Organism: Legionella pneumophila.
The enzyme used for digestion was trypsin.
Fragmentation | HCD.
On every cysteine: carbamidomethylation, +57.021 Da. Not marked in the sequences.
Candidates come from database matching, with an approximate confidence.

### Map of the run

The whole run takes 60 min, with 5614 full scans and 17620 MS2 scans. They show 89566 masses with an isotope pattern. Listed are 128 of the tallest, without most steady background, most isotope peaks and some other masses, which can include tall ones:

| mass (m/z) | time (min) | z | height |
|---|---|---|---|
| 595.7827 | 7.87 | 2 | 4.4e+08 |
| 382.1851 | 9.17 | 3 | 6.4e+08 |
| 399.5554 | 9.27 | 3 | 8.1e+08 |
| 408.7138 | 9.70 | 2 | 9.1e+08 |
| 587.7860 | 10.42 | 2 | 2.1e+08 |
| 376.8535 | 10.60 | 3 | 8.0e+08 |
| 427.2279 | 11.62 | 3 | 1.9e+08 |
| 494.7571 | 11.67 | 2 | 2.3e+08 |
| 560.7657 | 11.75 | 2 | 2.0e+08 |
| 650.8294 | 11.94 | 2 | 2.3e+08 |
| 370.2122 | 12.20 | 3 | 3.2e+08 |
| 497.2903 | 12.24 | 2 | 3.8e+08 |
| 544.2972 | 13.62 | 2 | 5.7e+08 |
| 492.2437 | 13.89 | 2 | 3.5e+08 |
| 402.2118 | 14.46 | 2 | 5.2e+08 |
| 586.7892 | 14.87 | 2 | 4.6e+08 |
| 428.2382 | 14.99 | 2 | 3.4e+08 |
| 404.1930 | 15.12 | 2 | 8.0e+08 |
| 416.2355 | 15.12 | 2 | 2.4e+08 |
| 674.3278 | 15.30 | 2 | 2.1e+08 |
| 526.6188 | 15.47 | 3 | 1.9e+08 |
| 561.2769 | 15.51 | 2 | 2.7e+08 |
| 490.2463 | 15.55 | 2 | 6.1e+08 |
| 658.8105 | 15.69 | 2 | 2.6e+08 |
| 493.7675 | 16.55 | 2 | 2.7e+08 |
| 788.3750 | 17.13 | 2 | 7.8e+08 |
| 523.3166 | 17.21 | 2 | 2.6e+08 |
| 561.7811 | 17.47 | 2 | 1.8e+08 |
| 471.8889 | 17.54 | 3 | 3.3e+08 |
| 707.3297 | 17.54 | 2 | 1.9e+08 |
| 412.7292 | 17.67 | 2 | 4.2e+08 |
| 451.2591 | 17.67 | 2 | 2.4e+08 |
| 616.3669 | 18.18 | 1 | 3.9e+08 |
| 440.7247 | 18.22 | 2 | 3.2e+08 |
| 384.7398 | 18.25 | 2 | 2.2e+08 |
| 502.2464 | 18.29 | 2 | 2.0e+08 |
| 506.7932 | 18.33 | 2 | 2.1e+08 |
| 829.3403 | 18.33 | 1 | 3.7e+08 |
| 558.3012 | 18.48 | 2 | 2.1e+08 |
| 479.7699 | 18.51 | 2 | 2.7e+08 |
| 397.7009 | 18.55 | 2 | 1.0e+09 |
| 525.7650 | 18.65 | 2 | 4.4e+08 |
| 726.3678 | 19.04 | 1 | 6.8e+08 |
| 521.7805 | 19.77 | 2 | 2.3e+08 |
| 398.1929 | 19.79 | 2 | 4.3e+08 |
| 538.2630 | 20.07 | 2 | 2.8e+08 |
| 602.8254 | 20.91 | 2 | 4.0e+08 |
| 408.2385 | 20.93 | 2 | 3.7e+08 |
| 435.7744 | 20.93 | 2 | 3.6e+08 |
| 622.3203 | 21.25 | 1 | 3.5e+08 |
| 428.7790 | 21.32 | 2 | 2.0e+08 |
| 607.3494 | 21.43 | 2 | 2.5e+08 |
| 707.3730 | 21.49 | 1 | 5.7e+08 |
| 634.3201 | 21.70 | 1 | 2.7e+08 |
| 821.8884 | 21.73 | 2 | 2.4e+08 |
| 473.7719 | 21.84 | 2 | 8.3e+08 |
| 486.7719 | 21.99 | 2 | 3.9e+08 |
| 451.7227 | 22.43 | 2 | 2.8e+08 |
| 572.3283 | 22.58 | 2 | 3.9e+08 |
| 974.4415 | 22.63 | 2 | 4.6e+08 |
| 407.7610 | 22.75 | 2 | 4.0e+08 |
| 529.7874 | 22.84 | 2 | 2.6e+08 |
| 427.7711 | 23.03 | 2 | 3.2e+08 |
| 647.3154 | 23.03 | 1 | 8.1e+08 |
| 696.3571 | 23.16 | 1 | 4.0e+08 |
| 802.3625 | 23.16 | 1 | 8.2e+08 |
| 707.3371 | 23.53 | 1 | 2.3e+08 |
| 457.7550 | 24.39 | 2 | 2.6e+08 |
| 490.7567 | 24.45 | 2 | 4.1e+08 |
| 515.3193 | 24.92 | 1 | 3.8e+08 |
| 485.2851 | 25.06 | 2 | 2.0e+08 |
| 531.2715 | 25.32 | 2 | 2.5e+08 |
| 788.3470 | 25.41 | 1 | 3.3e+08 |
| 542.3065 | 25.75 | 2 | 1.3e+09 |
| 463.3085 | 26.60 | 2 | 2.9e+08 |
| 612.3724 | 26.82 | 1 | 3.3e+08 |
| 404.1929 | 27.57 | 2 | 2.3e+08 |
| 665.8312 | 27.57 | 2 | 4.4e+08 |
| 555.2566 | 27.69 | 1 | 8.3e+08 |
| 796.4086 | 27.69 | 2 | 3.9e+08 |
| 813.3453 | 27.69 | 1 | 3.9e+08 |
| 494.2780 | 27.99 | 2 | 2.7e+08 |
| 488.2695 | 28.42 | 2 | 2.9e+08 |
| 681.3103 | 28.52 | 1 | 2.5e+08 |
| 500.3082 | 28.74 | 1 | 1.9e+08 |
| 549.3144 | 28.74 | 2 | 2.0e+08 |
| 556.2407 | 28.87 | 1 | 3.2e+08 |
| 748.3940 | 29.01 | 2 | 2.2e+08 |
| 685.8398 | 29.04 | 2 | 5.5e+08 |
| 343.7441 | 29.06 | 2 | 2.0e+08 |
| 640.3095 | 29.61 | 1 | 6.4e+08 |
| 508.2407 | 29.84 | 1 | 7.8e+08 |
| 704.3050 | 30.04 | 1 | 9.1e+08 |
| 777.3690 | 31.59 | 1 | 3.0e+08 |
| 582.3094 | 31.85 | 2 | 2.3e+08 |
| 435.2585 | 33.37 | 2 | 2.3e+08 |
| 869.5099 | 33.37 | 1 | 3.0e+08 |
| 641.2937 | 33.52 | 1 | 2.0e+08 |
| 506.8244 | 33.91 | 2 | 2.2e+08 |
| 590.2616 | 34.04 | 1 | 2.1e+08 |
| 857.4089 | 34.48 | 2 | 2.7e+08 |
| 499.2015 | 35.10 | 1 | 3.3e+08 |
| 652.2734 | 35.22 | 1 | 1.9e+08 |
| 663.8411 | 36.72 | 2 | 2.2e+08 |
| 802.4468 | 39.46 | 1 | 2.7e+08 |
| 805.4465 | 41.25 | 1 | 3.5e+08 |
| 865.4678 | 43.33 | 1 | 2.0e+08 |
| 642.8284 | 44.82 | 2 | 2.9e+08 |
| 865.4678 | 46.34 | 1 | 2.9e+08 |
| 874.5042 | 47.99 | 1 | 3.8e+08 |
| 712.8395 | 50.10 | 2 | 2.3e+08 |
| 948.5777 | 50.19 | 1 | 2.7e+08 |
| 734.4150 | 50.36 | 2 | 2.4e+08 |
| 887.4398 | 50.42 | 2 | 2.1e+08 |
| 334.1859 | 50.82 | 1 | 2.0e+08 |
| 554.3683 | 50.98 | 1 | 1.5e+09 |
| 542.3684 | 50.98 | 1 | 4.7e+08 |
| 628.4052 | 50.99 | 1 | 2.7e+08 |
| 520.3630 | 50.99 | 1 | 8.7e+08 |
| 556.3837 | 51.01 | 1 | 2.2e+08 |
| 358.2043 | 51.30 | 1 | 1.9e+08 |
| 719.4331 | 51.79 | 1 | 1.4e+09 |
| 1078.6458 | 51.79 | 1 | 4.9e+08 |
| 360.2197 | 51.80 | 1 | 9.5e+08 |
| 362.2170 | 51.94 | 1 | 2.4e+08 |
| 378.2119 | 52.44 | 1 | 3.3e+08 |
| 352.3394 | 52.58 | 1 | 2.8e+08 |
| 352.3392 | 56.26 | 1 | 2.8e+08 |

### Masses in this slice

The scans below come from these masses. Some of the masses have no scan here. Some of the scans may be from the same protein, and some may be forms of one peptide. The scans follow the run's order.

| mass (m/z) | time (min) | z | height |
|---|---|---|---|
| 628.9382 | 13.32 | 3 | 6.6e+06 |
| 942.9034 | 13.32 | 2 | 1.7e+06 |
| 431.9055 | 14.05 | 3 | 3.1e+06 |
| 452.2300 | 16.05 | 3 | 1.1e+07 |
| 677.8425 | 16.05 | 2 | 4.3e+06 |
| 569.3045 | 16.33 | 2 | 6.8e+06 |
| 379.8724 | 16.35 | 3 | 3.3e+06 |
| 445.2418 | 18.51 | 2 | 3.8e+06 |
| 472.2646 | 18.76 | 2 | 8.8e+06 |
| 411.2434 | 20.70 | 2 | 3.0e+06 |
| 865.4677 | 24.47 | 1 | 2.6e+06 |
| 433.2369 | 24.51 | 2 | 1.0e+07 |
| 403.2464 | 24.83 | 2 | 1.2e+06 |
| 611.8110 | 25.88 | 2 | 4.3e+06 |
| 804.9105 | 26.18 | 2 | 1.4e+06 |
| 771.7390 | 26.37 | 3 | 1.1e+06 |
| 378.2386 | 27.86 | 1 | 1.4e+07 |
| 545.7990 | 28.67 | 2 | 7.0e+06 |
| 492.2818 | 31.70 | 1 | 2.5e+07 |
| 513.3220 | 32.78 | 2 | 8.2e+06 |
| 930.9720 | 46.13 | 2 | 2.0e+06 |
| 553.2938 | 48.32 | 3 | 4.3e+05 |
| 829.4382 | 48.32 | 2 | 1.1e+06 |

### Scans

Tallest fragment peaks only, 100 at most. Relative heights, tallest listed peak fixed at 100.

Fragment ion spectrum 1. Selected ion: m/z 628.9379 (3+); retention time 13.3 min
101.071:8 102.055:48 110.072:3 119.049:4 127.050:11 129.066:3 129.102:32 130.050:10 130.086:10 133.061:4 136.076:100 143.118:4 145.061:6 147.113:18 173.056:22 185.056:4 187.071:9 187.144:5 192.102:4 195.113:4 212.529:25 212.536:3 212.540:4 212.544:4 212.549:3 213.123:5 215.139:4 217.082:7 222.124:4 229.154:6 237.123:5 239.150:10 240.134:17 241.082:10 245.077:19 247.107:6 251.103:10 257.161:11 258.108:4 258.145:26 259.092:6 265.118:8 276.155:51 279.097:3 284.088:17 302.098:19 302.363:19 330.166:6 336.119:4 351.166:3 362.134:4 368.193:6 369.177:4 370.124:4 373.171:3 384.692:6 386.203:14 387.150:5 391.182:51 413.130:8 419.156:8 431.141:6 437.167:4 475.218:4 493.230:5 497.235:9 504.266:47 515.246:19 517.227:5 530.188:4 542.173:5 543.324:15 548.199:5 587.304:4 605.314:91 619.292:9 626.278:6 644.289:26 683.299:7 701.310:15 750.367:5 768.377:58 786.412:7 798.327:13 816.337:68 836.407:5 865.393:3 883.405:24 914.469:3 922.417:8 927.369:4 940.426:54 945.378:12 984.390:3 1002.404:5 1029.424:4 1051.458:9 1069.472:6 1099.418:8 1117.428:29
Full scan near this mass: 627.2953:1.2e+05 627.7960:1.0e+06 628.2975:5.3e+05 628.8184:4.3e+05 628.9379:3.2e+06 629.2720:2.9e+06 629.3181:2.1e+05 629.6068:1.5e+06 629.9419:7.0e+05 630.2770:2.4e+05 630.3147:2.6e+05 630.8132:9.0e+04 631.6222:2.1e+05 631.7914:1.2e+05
Ranked matches:
1. KQEEEGDEGDYTIDEK, 99%
What each peak is: 101.071 immonium Q | 102.055 immonium E | 129.102 y1-18 | 130.086 y1-17 | 136.076 immonium Y | 145.061 GD-28 internal | 147.113 y1 | 173.056 GD internal | 187.071 EG internal | 187.144 TI-28 internal | 215.139 TI internal | 217.082 DE-28 internal | 237.123 YT-28 internal | 239.150 b2-18 | 240.134 b2-17 | 241.082 EE-18 internal | 245.077 DE internal | 247.107 YT-18 internal | 251.103 DY-28 internal | 257.161 b2 | 258.108 QE internal | 258.145 y2-18 | 259.092 EE internal | 265.118 YT internal | 276.155 y2 | 279.097 DY internal | 284.088 EGD-18 internal | 302.098 EGD internal | 330.166 TID internal | 336.119 GDY internal | 368.193 b3-18 | 369.177 b3-17 | 373.171 y3-18 | 384.692 y6(2+) | 386.203 b3 | 387.150 QEE internal | 391.182 y3 | 431.141 EEGD internal | 437.167 GDYT internal | 493.230 DYTI internal | 497.235 b4-18 | 504.266 y4 | 515.246 b4 | 587.304 y5-18 | 605.314 y5 | 626.278 b5-18 | 644.289 b5 | 683.299 b6-18 | 701.310 b6 | 750.367 y6-18 | 768.377 y6 | 798.327 b7-18 | 816.337 b7 | 865.393 y7-18 | 883.405 y7 | 922.417 y8-18 | 927.369 b8-18 | 940.426 y8 | 945.378 b8 | 984.390 b9-18 | 1002.404 b9 | 1051.458 y9-18 | 1069.472 y9 | 1099.418 b10-18 | 1117.428 b10

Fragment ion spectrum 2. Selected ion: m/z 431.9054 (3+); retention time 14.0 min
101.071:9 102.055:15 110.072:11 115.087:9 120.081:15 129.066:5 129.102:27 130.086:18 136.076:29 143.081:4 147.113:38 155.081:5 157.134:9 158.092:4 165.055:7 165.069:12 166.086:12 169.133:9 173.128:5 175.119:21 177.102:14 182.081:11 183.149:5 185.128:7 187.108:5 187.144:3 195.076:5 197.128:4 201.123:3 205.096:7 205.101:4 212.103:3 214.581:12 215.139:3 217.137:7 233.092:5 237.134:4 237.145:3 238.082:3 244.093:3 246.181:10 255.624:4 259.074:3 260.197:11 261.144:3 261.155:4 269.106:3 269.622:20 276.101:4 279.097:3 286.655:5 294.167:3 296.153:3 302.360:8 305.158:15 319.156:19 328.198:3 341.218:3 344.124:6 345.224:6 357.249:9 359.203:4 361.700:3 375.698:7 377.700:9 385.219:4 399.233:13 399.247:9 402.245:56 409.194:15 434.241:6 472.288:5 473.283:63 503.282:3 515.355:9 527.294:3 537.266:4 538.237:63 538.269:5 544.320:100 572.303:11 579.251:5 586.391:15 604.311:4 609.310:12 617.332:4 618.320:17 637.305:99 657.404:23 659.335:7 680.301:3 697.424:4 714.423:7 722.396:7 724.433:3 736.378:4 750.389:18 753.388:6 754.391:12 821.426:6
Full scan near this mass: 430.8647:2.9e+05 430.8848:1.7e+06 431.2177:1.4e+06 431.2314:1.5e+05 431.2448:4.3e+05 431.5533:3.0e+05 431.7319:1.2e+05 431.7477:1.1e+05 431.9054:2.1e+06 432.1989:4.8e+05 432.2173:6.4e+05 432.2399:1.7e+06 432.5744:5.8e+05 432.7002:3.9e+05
Ranked matches:
1. RHDEVIAAGGLR, 99%
What each peak is: 101.071 AG-28 internal | 102.055 immonium E | 110.072 immonium H | 115.087 AA-28 internal | 129.066 AG internal | 143.081 AA internal | 157.134 IA-28 internal | 158.092 y1-17 | 175.119 y1 | 185.128 IA internal | 205.101 b3(2+) | 237.145 y5(2+) | 269.622 b4(2+) | 294.167 b2 | 319.156 b5(2+) | 328.198 y3-17 | 345.224 y3 | 375.698 b6(2+) | 385.219 y4-17 | 402.245 y4 | 409.194 b3 | 473.283 y5 | 527.294 y6-17 | 538.237 b4 | 544.320 y6 | 609.310 a5 | 637.305 b5 | 657.404 y7 | 722.396 a6 | 750.389 b6 | 821.426 b7

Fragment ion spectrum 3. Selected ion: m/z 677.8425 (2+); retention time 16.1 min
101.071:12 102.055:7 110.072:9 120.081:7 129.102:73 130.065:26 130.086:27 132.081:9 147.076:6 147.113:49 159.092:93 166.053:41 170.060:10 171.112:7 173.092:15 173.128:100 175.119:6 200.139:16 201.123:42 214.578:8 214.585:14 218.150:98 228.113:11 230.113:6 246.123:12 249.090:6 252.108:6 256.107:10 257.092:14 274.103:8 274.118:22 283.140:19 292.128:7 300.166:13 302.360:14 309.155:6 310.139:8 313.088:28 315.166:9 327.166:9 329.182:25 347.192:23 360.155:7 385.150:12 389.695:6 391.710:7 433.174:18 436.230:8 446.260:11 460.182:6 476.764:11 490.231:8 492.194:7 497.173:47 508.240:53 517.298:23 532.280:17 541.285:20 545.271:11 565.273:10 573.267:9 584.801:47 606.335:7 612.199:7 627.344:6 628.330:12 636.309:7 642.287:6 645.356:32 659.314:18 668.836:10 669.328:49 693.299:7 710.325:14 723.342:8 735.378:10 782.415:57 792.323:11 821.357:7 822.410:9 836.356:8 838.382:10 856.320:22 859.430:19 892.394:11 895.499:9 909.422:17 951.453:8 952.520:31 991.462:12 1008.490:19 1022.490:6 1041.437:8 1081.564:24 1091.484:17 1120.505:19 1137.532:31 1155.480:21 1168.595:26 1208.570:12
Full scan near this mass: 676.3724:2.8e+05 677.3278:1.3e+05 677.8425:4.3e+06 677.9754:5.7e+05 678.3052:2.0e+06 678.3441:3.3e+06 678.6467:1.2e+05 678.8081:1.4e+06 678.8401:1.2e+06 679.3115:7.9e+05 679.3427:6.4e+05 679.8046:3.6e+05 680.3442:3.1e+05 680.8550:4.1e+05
Ranked matches:
1. WSEGLHQAVEAK, 99%
What each peak is: 101.071 immonium Q | 102.055 immonium E | 110.072 immonium H | 129.102 y1-18 | 130.086 y1-17 | 147.113 y1 | 159.092 immonium W | 171.112 GL internal | 200.139 y2-18 | 201.123 y2-17 | 218.150 y2 | 246.123 a2 | 256.107 b2-18 | 274.103 SEG internal | 274.118 b2 | 329.182 y3-18 | 347.192 y3 | 385.150 b3-18 | 391.710 y7(2+) | 436.230 GLHQ internal | 446.260 y4 | 460.182 b4 | 476.764 y9(2+) | 517.298 y5 | 532.280 y10-18(2+) | 541.285 y10(2+) | 545.271 a5 | 573.267 b5 | 584.801 y11(2+) | 627.344 y6-18 | 628.330 y6-17 | 645.356 y6 | 668.836 prec-18(2+) | 669.328 prec-17(2+) | 710.325 b6 | 782.415 y7 | 821.357 b7-17 | 838.382 b7 | 892.394 b8-17 | 895.499 y8 | 909.422 b8 | 952.520 y9 | 991.462 b9-17 | 1008.490 b9 | 1081.564 y10 | 1120.505 b10-17 | 1137.532 b10 | 1168.595 y11 | 1208.570 b11

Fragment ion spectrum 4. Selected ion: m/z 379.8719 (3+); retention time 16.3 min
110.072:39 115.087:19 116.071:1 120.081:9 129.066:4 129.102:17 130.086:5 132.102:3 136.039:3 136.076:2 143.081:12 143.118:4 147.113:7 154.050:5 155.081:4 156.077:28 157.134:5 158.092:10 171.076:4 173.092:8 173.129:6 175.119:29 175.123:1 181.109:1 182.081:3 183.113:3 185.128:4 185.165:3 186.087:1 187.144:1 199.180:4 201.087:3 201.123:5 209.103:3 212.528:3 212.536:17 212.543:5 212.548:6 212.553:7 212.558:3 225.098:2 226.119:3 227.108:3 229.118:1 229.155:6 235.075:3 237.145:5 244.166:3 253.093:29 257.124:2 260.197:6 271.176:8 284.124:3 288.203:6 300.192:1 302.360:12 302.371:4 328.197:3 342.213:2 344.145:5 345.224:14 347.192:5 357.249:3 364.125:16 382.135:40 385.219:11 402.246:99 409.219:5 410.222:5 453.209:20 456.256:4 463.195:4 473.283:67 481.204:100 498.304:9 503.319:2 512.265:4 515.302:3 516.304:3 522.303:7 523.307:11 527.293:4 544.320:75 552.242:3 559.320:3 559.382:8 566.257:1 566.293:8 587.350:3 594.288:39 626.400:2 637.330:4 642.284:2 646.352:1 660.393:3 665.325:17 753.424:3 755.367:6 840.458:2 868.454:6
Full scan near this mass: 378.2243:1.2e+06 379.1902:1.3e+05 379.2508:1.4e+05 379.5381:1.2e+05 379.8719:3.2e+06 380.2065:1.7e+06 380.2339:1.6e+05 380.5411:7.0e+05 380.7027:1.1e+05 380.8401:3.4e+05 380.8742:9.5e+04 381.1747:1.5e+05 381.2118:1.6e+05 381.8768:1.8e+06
Compared with scan 2, the neutral mass is about 156.10 Da lighter. Shared peaks include that scan's y1, y3, y4, y5, y5(2+) and y6. Shifted by that mass: that scan's b3 to 253.093 (b2 here), b4 to 382.135 (b3 here), b5 to 481.204 (b4 here), b6 to 594.288 (b5 here), b7 to 665.325 (b6 here).
Ranked matches:
1. HDEVIAAGGLR, 99%
What each peak is: 110.072 immonium H | 115.087 AA-28 internal | 129.066 AG internal | 143.081 AA internal | 157.134 IA-28 internal | 158.092 y1-17 | 175.119 y1 | 185.128 IA internal | 186.087 AGG internal | 201.123 EV-28 internal | 225.098 a2 | 229.118 EV internal | 237.145 y5(2+) | 253.093 b2 | 257.124 AAGG internal | 271.176 y2-17 | 288.203 y2 | 328.197 y3-17 | 344.145 DEV internal | 345.224 y3 | 364.125 b3-18 | 382.135 b3 | 385.219 y4-17 | 402.246 y4 | 453.209 a4 | 456.256 y5-17 | 463.195 b4-18 | 473.283 y5 | 481.204 b4 | 527.293 y6-17 | 544.320 y6 | 566.293 a5 | 594.288 b5 | 637.330 a6 | 665.325 b6

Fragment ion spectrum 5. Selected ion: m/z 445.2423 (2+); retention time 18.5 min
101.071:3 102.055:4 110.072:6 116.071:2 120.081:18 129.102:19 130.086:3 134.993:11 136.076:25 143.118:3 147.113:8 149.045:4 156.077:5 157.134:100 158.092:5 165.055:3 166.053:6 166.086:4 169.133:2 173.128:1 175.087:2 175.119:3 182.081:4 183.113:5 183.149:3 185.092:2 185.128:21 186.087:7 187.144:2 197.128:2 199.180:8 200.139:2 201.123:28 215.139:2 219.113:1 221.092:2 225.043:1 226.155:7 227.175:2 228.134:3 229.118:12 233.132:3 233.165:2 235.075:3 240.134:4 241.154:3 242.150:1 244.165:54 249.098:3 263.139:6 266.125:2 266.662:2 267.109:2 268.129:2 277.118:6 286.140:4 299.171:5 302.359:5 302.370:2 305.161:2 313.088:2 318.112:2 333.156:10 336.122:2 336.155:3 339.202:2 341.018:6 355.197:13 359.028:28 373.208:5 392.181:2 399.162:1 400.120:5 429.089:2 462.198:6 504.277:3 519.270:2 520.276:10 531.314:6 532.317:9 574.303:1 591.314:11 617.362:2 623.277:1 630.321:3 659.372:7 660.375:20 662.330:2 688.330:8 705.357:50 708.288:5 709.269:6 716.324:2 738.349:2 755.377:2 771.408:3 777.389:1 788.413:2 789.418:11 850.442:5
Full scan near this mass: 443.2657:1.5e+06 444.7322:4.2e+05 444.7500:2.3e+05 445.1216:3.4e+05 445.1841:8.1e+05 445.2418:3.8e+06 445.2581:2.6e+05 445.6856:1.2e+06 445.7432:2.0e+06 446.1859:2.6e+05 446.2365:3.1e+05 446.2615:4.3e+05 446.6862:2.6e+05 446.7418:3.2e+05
Ranked matches:
1. AINAFEPK, 99%
What each peak is: 102.055 immonium E | 120.081 immonium F | 129.102 y1-18 | 130.086 y1-17 | 147.113 y1 | 157.134 a2 | 158.092 NA-28 internal | 185.128 b2 | 186.087 NA internal | 200.139 IN-28 internal | 219.113 AF internal | 226.155 y2-18 | 228.134 IN internal | 244.165 y2 | 277.118 FE internal | 299.171 b3 | 333.156 NAF internal | 355.197 y3-18 | 373.208 y3 | 462.198 NAFE internal | 520.276 y4 | 591.314 y5 | 688.330 y6-17 | 705.357 y6

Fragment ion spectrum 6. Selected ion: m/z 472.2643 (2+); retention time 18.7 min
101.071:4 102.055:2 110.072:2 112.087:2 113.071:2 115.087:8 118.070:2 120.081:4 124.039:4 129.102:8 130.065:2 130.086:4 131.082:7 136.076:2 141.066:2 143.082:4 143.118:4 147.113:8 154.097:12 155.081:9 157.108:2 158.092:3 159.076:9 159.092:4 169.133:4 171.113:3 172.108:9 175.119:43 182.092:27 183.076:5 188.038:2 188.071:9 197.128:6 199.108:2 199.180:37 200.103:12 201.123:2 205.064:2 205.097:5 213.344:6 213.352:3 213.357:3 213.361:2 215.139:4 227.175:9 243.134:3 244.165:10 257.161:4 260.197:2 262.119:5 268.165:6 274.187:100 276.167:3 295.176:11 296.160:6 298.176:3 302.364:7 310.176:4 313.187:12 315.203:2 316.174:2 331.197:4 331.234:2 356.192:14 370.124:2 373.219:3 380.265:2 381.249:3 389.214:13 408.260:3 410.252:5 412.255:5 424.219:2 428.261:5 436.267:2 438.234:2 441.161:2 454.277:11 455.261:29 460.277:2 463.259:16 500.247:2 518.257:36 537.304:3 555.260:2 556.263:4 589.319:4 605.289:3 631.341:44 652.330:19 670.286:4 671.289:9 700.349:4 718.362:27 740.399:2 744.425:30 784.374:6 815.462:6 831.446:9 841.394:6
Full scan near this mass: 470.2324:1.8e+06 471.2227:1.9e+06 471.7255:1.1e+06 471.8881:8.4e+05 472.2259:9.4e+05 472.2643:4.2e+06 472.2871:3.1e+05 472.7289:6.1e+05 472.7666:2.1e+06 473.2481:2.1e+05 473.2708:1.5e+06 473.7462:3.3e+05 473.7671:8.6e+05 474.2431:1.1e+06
Ranked matches:
1. QAIIEDVR, 99%
What each peak is: 101.071 a1 | 102.055 immonium E | 112.087 immonium R-17 | 157.108 y1-18 | 158.092 y1-17 | 172.108 a2 | 175.119 y1 | 182.092 b2-18 | 183.076 b2-17 | 199.180 II-28 internal | 200.103 b2 | 215.139 IE-28 internal | 227.175 II internal | 243.134 IE internal | 257.161 y2-17 | 274.187 y2 | 295.176 b3-18 | 296.160 b3-17 | 313.187 b3 | 316.174 y5(2+) | 389.214 y3 | 408.260 b4-18 | 463.259 prec-18(2+) | 500.247 y4-18 | 518.257 y4 | 537.304 b5-18 | 631.341 y5 | 652.330 b6-18 | 744.425 y6 | 815.462 y7

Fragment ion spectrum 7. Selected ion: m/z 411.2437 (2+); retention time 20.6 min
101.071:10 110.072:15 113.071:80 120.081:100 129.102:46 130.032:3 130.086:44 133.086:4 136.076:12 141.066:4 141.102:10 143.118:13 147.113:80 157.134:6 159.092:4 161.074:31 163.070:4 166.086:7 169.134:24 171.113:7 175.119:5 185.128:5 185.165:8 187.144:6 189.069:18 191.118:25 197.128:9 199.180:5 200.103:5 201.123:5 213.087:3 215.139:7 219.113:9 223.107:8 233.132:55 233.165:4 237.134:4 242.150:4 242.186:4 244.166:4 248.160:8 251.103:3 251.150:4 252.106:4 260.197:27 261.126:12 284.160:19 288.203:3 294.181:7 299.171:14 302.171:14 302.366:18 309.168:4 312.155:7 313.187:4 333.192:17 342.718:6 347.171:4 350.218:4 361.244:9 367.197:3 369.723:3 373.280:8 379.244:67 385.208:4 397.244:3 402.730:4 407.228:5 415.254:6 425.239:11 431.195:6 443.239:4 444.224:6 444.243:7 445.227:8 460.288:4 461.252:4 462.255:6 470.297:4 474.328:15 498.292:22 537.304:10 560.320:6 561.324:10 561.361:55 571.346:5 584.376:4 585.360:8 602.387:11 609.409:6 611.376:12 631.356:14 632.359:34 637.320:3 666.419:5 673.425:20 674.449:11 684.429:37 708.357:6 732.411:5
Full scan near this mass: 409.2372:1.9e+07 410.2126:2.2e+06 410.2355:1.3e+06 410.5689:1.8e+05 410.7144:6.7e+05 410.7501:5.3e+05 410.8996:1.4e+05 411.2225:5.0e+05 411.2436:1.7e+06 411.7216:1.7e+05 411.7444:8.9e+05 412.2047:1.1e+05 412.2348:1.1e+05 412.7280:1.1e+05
Ranked matches:
1. M[Oxidation]LSTLIK, 99%
What each peak is: 129.102 y1-18 | 130.086 y1-17 | 147.113 y1 | 197.128 b2-64 | 233.132 a2 | 242.186 y2-18 | 260.197 y2 | 261.126 b2 | 284.160 b3-64 | 302.171 LST internal | 373.280 y3 | 379.244 prec-64(2+) | 385.208 b4-64 | 402.730 prec-17(2+) | 415.254 LSTL internal | 431.195 b4-18 | 474.328 y4 | 498.292 b5-64 | 561.361 y5 | 611.376 b6-64 | 674.449 y6

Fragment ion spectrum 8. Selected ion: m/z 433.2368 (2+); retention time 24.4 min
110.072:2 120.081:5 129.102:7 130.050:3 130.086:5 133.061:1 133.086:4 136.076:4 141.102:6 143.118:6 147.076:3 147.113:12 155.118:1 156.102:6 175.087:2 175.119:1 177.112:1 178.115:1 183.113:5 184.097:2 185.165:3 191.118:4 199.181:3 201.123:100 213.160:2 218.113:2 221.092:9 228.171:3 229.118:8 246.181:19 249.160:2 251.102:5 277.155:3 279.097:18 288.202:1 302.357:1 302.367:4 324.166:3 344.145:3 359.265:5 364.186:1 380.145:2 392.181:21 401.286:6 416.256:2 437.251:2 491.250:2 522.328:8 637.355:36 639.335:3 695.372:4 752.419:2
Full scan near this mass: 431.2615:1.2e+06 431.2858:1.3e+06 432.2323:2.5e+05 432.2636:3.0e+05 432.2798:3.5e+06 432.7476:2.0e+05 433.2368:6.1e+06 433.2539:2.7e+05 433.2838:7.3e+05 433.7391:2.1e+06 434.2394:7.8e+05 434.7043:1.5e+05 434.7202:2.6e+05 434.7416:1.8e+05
Ranked matches:
1. DIDYIVK, 99%
What each peak is: 129.102 y1-18 | 130.086 y1-17 | 136.076 immonium Y | 147.113 y1 | 185.165 IV-28 internal | 201.123 a2 | 213.160 IV internal | 228.171 y2-18 | 229.118 b2 | 246.181 y2 | 249.160 YI-28 internal | 251.102 DY-28 internal | 277.155 YI internal | 279.097 DY internal | 344.145 b3 | 359.265 y3 | 392.181 IDY internal | 491.250 DYIV internal | 522.328 y4 | 637.355 y5

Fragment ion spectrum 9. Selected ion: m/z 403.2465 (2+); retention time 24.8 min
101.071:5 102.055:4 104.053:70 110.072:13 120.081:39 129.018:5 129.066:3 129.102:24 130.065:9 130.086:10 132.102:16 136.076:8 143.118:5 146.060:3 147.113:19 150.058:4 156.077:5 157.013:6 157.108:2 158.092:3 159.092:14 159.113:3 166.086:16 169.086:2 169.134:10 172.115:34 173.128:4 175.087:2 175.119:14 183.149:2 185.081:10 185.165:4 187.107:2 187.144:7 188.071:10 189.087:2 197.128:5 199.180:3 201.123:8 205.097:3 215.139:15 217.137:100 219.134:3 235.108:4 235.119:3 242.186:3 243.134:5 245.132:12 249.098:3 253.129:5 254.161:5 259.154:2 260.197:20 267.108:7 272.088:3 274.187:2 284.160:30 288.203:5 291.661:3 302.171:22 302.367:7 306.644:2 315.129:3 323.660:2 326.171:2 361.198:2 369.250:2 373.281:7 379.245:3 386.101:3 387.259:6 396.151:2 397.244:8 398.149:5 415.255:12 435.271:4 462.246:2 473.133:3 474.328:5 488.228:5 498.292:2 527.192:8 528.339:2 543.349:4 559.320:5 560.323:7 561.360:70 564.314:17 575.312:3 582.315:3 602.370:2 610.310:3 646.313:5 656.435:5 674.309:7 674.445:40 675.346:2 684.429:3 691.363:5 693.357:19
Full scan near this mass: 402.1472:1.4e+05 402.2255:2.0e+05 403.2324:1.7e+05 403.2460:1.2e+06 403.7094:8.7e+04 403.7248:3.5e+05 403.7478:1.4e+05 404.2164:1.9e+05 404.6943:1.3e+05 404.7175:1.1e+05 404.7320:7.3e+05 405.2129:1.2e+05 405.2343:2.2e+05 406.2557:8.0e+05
Against scan 7, the neutral mass is about 15.99 Da lighter. Shared peaks include scan 7's y1, y2, y3, y4, y5 and y6. Moved by the same mass: scan 7's b2 to 245.132.
Ranked matches:
1. MLSTLIK, 99%
What each peak is: 104.053 immonium M | 129.102 y1-18 | 130.086 y1-17 | 147.113 y1 | 217.137 a2 | 242.186 y2-18 | 245.132 b2 | 260.197 y2 | 284.160 LST-18 internal | 302.171 LST internal | 373.281 y3 | 415.255 LSTL internal | 474.328 y4 | 543.349 y5-18 | 561.360 y5 | 656.435 y6-18 | 674.445 y6

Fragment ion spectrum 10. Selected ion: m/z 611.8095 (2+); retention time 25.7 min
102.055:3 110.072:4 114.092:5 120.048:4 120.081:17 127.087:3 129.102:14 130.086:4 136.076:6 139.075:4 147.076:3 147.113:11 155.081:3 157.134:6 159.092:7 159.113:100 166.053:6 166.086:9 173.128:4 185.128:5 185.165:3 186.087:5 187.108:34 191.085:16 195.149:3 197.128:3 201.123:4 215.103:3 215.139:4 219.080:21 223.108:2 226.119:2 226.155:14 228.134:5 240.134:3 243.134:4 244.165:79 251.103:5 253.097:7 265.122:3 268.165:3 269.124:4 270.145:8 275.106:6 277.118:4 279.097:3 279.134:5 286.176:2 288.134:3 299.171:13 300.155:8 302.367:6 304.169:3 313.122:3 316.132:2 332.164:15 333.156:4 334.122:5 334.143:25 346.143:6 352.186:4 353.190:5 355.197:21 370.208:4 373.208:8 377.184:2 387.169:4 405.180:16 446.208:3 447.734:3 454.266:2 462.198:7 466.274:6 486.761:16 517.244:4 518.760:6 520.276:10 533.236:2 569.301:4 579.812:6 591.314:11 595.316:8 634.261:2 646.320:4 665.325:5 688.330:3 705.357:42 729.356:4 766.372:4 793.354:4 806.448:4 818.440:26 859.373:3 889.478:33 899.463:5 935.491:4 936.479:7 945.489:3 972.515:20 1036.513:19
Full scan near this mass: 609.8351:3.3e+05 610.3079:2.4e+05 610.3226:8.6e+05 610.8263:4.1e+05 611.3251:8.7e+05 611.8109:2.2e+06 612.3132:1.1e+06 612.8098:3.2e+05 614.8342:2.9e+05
Compared with scan 5, this peptide measures about 333.13 Da heavier. Shared peaks include scan 5's y1, y2, y3, y4, y5 and y6.
Ranked matches:
1. SVM[Oxidation]AINAFEPK, 99%
What each peak is: 102.055 immonium E | 120.081 immonium F | 129.102 y1-18 | 130.086 y1-17 | 147.113 y1 | 157.134 AI-28 internal | 159.113 a2 | 185.128 AI internal | 186.087 NA internal | 187.108 b2 | 191.085 M[Oxidation]A-28 internal | 219.080 M[Oxidation]A internal | 226.155 y2-18 | 228.134 IN internal | 244.165 y2 | 270.145 b3-64 | 277.118 FE internal | 299.171 AIN internal | 316.132 b3-18 | 332.164 M[Oxidation]AI internal | 333.156 NAF internal | 334.143 b3 | 355.197 y3-18 | 370.208 AINA internal | 373.208 y3 | 377.184 a4 | 387.169 b4-18 | 405.180 b4 | 446.208 M[Oxidation]AIN internal | 454.266 b5-64 | 462.198 NAFE internal | 486.761 y9-64(2+) | 518.760 y9(2+) | 520.276 y4 | 579.812 prec-64(2+) | 591.314 y5 | 688.330 y6-17 | 705.357 y6 | 818.440 y7 | 889.478 y8 | 972.515 y9-64 | 1036.513 y9

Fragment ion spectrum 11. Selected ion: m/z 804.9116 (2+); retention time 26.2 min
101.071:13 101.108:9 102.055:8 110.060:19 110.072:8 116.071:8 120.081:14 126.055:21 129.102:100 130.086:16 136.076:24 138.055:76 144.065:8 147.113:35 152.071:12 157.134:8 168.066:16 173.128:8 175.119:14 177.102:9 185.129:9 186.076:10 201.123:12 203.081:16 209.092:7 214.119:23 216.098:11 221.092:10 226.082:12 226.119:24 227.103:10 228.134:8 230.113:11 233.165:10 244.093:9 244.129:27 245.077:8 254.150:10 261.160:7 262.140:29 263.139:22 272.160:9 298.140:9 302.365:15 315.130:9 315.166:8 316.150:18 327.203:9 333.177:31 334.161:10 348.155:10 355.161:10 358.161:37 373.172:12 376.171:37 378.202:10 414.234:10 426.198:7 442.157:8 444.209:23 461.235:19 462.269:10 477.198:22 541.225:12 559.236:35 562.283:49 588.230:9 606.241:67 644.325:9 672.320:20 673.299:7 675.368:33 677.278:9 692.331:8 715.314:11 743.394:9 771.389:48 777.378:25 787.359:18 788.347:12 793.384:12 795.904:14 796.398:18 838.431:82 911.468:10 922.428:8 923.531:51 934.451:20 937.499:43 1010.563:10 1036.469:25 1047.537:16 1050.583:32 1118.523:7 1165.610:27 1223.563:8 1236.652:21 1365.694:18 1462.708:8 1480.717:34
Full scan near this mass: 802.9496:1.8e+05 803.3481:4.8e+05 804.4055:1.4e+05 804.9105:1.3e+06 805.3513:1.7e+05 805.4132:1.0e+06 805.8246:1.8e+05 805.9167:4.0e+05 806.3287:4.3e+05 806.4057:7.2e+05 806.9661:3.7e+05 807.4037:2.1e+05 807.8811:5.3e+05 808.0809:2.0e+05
Ranked matches:
1. KDEADLVYLTQADK, 99%
What each peak is: 101.071 immonium Q | 101.108 a1 | 102.055 immonium E | 129.102 y1-18 | 130.086 y1-17 | 136.076 immonium Y | 147.113 y1 | 226.119 b2-18 | 227.103 b2-17 | 230.113 TQ internal | 244.129 b2 | 245.077 DE internal | 262.140 y2 | 263.139 VY internal | 315.130 QAD internal | 315.166 y3-18 | 316.150 y3-17 | 333.177 y3 | 355.161 b3-18 | 373.172 b3 | 378.202 YLT internal | 414.234 LTQA internal | 426.198 b4-18 | 444.209 b4 | 461.235 y4 | 541.225 b5-18 | 559.236 b5 | 562.283 y5 | 644.325 a6 | 672.320 b6 | 675.368 y6 | 743.394 a7 | 771.389 b7 | 795.904 prec-18(2+) | 796.398 prec-17(2+) | 838.431 y7 | 934.451 b8 | 937.499 y8 | 1047.537 b9 | 1050.583 y9 | 1165.610 y10 | 1236.652 y11 | 1365.694 y12 | 1462.708 b13 | 1480.717 y13

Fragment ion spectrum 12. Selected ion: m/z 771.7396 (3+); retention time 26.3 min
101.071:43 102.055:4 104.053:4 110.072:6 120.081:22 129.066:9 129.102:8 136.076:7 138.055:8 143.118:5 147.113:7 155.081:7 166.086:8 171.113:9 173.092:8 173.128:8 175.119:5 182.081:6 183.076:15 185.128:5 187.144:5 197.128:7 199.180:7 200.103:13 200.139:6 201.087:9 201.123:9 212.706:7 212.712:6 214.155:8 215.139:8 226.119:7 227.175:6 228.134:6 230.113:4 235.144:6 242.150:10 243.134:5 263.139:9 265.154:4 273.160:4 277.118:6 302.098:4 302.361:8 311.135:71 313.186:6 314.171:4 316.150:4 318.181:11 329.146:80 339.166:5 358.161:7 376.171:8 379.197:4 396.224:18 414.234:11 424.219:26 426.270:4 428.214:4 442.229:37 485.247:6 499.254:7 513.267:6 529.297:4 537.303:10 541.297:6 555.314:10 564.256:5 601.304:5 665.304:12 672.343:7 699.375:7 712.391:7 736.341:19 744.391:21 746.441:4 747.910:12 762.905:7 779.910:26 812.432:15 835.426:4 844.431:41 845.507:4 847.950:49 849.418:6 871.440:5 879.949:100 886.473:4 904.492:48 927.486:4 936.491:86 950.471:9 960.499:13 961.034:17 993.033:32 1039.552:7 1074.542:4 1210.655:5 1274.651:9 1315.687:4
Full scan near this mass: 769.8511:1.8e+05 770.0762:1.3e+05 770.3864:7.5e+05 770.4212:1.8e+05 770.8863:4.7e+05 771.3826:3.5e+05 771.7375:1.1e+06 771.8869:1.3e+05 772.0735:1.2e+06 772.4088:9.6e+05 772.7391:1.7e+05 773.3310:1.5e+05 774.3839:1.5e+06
Ranked matches:
1. EAQIIAEAGRPGAVTIATNM[Oxidation]AGR, 99%
What each peak is: 101.071 immonium Q | 102.055 a1 | 104.053 immonium M | 129.066 AG internal | 143.118 AV-28 internal | 155.081 PG internal | 171.113 AV internal | 173.092 a2 | 173.128 VT-28 internal | 175.119 y1 | 183.076 b2-18 | 185.128 IA internal | 187.144 TI-28 internal | 197.128 TI-18 internal | 199.180 II-28 internal | 200.103 AQ internal | 201.087 b2 | 201.123 VT internal | 214.155 QI-28 internal | 215.139 TI internal | 226.119 PGA internal | 227.175 II internal | 228.134 GAV internal | 242.150 QI internal | 311.135 b3-18 | 313.186 AQI internal | 314.171 IAE internal | 329.146 b3 | 414.234 a4 | 424.219 b4-18 | 426.270 AQII internal | 442.229 b4 | 537.303 b5-18 | 555.314 b5 | 564.256 y5 | 601.304 y6-64 | 665.304 y6 | 672.343 y7-64 | 712.391 y15-64(2+) | 736.341 y7 | 744.391 y15(2+) | 747.910 y16-64(2+) | 779.910 y16(2+) | 812.432 y17-64(2+) | 835.426 y17-18(2+) | 844.431 y17(2+) | 847.950 y18-64(2+) | 849.418 y8 | 871.440 y18-17(2+) | 879.949 y18(2+) | 886.473 y9-64 | 904.492 y19-64(2+) | 927.486 y19-18(2+) | 936.491 y19(2+) | 950.471 y9 | 961.034 y20-64(2+) | 993.033 y20(2+) | 1039.552 b10 | 1210.655 y13-64 | 1274.651 y13

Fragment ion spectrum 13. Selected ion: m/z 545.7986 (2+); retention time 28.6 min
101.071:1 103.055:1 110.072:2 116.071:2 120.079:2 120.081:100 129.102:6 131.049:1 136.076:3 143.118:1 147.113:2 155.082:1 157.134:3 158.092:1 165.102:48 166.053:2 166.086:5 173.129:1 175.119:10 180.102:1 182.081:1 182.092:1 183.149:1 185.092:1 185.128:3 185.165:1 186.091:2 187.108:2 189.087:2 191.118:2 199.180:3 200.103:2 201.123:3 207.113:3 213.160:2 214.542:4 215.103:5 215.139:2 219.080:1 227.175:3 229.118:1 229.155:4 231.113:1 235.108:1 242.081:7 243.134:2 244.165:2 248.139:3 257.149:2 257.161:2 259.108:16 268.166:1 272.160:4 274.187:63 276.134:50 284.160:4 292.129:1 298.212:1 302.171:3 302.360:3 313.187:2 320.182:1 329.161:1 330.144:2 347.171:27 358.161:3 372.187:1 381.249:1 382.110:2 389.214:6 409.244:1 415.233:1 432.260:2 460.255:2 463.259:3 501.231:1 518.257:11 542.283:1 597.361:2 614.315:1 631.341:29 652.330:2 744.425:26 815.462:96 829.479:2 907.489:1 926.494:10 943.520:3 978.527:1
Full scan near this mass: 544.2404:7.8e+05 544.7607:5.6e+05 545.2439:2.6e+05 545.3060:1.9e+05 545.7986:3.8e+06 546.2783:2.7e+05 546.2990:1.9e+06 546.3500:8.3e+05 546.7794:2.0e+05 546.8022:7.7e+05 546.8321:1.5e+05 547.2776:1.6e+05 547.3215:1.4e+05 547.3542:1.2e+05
Against scan 6, the neutral mass is about 147.07 Da heavier. Shared peaks include scan 6's y1, y2, y3, y4, y5, y6 and y7. Shifted by that mass: that scan's b2 to 347.171 (b3 here), b3 to 460.255 (b4 here).
Ranked matches:
1. FQAIIEDVR, 99%
What each peak is: 101.071 immonium Q | 120.081 immonium F | 157.134 AI-28 internal | 158.092 y1-17 | 175.119 y1 | 185.128 AI internal | 187.108 DV-28 internal | 199.180 II-28 internal | 200.103 QA internal | 215.103 DV internal | 215.139 IE-28 internal | 227.175 II internal | 243.134 IE internal | 248.139 a2 | 257.161 y2-17 | 259.108 b2-17 | 274.187 y2 | 276.134 b2 | 298.212 AII internal | 313.187 QAI internal | 329.161 b3-18 | 330.144 b3-17 | 347.171 b3 | 358.161 IED internal | 372.187 y3-17 | 389.214 y3 | 432.260 a4 | 460.255 b4 | 463.259 y8-18(2+) | 501.231 y4-17 | 518.257 y4 | 614.315 y5-17 | 631.341 y5 | 744.425 y6 | 815.462 y7 | 926.494 y8-17 | 943.520 y8

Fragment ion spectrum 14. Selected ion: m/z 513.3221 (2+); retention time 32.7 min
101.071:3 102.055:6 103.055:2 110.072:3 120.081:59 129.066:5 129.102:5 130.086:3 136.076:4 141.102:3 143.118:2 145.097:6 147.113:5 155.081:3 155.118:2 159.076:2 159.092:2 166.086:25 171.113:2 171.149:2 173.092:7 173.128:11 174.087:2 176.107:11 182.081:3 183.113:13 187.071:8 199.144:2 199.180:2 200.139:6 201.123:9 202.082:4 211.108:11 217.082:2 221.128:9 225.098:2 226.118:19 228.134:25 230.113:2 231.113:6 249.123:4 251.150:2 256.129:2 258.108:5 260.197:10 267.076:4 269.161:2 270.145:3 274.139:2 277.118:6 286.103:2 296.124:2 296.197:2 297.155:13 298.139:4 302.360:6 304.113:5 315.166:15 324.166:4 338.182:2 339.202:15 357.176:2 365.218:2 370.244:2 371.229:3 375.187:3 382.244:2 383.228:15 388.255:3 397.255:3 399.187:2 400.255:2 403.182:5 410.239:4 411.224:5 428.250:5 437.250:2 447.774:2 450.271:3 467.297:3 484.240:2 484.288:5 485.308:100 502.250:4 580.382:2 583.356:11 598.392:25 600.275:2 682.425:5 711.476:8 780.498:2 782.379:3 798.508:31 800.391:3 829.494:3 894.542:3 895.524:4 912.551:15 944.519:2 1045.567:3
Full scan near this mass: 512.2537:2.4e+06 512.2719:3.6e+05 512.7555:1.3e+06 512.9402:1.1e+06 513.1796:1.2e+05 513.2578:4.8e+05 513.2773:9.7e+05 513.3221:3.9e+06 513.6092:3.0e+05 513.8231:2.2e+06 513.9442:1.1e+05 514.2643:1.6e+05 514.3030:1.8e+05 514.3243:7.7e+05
Ranked matches:
1. INSLIPQLK, 99%
What each peak is: 101.071 immonium Q | 129.102 y1-18 | 130.086 y1-17 | 147.113 y1 | 173.128 SL-28 internal | 174.087 NS-28 internal | 183.113 SL-18 internal | 200.139 a2 | 201.123 SL internal | 202.082 NS internal | 211.108 b2-17 | 226.118 PQ internal | 228.134 b2 | 260.197 y2 | 297.155 b3-18 | 298.139 b3-17 | 315.166 b3 | 339.202 IPQ internal | 370.244 y3-18 | 371.229 y3-17 | 388.255 y3 | 400.255 a4 | 410.239 b4-18 | 411.224 b4-17 | 428.250 b4 | 447.774 y8-18(2+) | 467.297 y4-18 | 485.308 y4 | 598.392 y5 | 711.476 y6 | 780.498 y7-18 | 798.508 y7 | 894.542 y8-18 | 895.524 y8-17 | 912.551 y8
Likely interfering peptide: FTATATDFVVSHIK (3+, m/z 512.94): 249.123 b2 | 397.255 y3 | 484.288 y4 | 583.356 y5 | 682.425 y6 | 829.494 y7 | 944.519 y8 | 1045.567 y9

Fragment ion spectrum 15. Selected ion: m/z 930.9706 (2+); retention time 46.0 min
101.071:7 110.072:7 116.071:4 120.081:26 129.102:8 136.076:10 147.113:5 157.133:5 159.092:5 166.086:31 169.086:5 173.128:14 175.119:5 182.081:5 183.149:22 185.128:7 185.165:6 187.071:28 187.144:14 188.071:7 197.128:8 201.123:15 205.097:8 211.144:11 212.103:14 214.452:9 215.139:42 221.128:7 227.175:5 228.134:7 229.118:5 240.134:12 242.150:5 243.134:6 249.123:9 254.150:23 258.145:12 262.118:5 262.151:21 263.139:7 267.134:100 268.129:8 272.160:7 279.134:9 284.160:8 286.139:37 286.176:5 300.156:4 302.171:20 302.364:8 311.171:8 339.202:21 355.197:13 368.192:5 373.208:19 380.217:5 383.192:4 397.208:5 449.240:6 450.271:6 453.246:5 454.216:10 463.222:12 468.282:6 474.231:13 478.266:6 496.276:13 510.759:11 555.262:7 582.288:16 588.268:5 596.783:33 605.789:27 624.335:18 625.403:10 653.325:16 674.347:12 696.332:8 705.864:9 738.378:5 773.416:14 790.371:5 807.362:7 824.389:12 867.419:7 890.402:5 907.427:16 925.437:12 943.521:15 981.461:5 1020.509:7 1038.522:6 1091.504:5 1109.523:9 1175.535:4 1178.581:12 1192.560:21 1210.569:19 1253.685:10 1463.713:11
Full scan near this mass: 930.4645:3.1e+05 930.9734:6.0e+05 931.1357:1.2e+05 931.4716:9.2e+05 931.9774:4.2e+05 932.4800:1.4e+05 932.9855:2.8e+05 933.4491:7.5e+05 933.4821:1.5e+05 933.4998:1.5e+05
Ranked matches:
1. EGVPIQNENQTLASITF, 99%
What each peak is: 101.071 immonium Q | 120.081 immonium F | 166.086 y1 | 187.071 b2 | 249.123 y2-18 | 254.150 GVP internal | 258.145 a3 | 267.134 y2 | 268.129 b3-18 | 272.160 LAS internal | 284.160 SIT-18 internal | 286.139 b3 | 286.176 TLA internal | 302.171 SIT internal | 339.202 PIQ internal | 355.197 a4 | 373.208 TLAS internal | 380.217 y3 | 383.192 b4 | 449.240 y4-18 | 453.246 PIQN internal | 468.282 a5 | 478.266 b5-18 | 496.276 b5 | 582.288 PIQNE internal | 624.335 b6 | 696.332 PIQNEN internal | 738.378 b7 | 867.419 b8 | 981.461 b9 | 1091.504 b10-18 | 1109.523 b10 | 1192.560 b11-18 | 1210.569 b11 | 1463.713 b14-18

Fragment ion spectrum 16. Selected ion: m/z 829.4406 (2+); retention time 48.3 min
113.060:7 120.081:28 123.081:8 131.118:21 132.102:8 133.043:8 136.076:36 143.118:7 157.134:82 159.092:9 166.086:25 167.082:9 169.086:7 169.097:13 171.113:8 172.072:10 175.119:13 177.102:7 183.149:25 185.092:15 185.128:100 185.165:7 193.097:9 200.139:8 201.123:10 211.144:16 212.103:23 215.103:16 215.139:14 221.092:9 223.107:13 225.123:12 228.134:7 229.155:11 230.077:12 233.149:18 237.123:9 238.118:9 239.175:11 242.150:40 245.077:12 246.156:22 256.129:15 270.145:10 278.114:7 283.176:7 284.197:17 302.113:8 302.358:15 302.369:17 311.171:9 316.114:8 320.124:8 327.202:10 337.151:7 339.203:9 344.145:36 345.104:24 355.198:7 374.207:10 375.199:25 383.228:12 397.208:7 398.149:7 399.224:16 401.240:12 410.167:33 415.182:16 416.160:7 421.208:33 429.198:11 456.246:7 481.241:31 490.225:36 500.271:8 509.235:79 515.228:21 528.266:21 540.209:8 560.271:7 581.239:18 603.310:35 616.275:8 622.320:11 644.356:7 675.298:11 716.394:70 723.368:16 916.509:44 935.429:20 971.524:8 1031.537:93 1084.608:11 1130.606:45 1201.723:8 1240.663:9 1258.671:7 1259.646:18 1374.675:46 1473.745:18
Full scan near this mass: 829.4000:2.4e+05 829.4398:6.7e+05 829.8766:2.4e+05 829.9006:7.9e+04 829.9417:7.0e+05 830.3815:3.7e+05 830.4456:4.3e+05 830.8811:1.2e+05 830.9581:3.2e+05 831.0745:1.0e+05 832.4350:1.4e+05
Ranked matches:
1. AIVDEVDSILIDEAR, 99%
What each peak is: 157.134 a2 | 175.119 y1 | 185.128 b2 | 246.156 y2 | 284.197 b3 | 316.114 DEA internal | 344.145 VDE internal | 375.199 y3 | 399.224 b4 | 429.198 IDEA internal | 490.225 y4 | 500.271 a5 | 528.266 b5 | 603.310 y5 | 716.394 y6 | 916.509 y8 | 1031.537 y9 | 1130.606 y10 | 1259.646 y11 | 1374.675 y12 | 1473.745 y13

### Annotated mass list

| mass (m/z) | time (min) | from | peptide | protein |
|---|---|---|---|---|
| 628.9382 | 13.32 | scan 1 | KQEEEGDEGDYTIDEK | secA |
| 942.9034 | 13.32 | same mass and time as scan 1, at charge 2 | KQEEEGDEGDYTIDEK | secA |
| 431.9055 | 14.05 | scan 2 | RHDEVIAAGGLR | secA |
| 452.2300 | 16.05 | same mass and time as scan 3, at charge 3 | WSEGLHQAVEAK | secA |
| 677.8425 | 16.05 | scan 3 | WSEGLHQAVEAK | secA |
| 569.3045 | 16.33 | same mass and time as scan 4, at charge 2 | HDEVIAAGGLR | secA |
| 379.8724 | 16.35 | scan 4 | HDEVIAAGGLR | secA |
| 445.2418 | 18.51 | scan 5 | AINAFEPK | secA |
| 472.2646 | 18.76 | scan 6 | QAIIEDVR | secA |
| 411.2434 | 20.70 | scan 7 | M[Oxidation]LSTLIK | secA |
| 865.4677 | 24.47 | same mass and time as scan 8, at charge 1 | DIDYIVK | secA |
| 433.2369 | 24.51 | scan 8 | DIDYIVK | secA |
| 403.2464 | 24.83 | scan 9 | MLSTLIK | secA |
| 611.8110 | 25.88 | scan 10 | SVM[Oxidation]AINAFEPK | secA |
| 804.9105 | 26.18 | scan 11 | KDEADLVYLTQADK | secA |
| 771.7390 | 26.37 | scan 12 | EAQIIAEAGRPGAVTIATNM[Oxidation]AGR | secA |
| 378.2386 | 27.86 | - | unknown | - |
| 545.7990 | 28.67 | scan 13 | FQAIIEDVR | secA |
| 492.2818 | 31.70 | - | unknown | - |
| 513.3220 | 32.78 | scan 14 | INSLIPQLK | secA |
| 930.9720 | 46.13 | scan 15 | EGVPIQNENQTLASITF | secA |
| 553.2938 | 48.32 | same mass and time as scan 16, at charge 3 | AIVDEVDSILIDEAR | secA |
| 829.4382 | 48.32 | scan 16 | AIVDEVDSILIDEAR | secA |

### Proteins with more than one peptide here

- Scans 1, 2, 3, 4, 5, 6, 7, 8, 9, 10, 11, 12, 13, 14, 15 and 16: 15 peptides of Protein translocase subunit SecA (secA, Q5ZVH7). These scans cover residues 1-7, 24-34, 206-220, 239-263, 318-324, 344-372, 416-438, 482-504 and 540-551 of its 896 residues.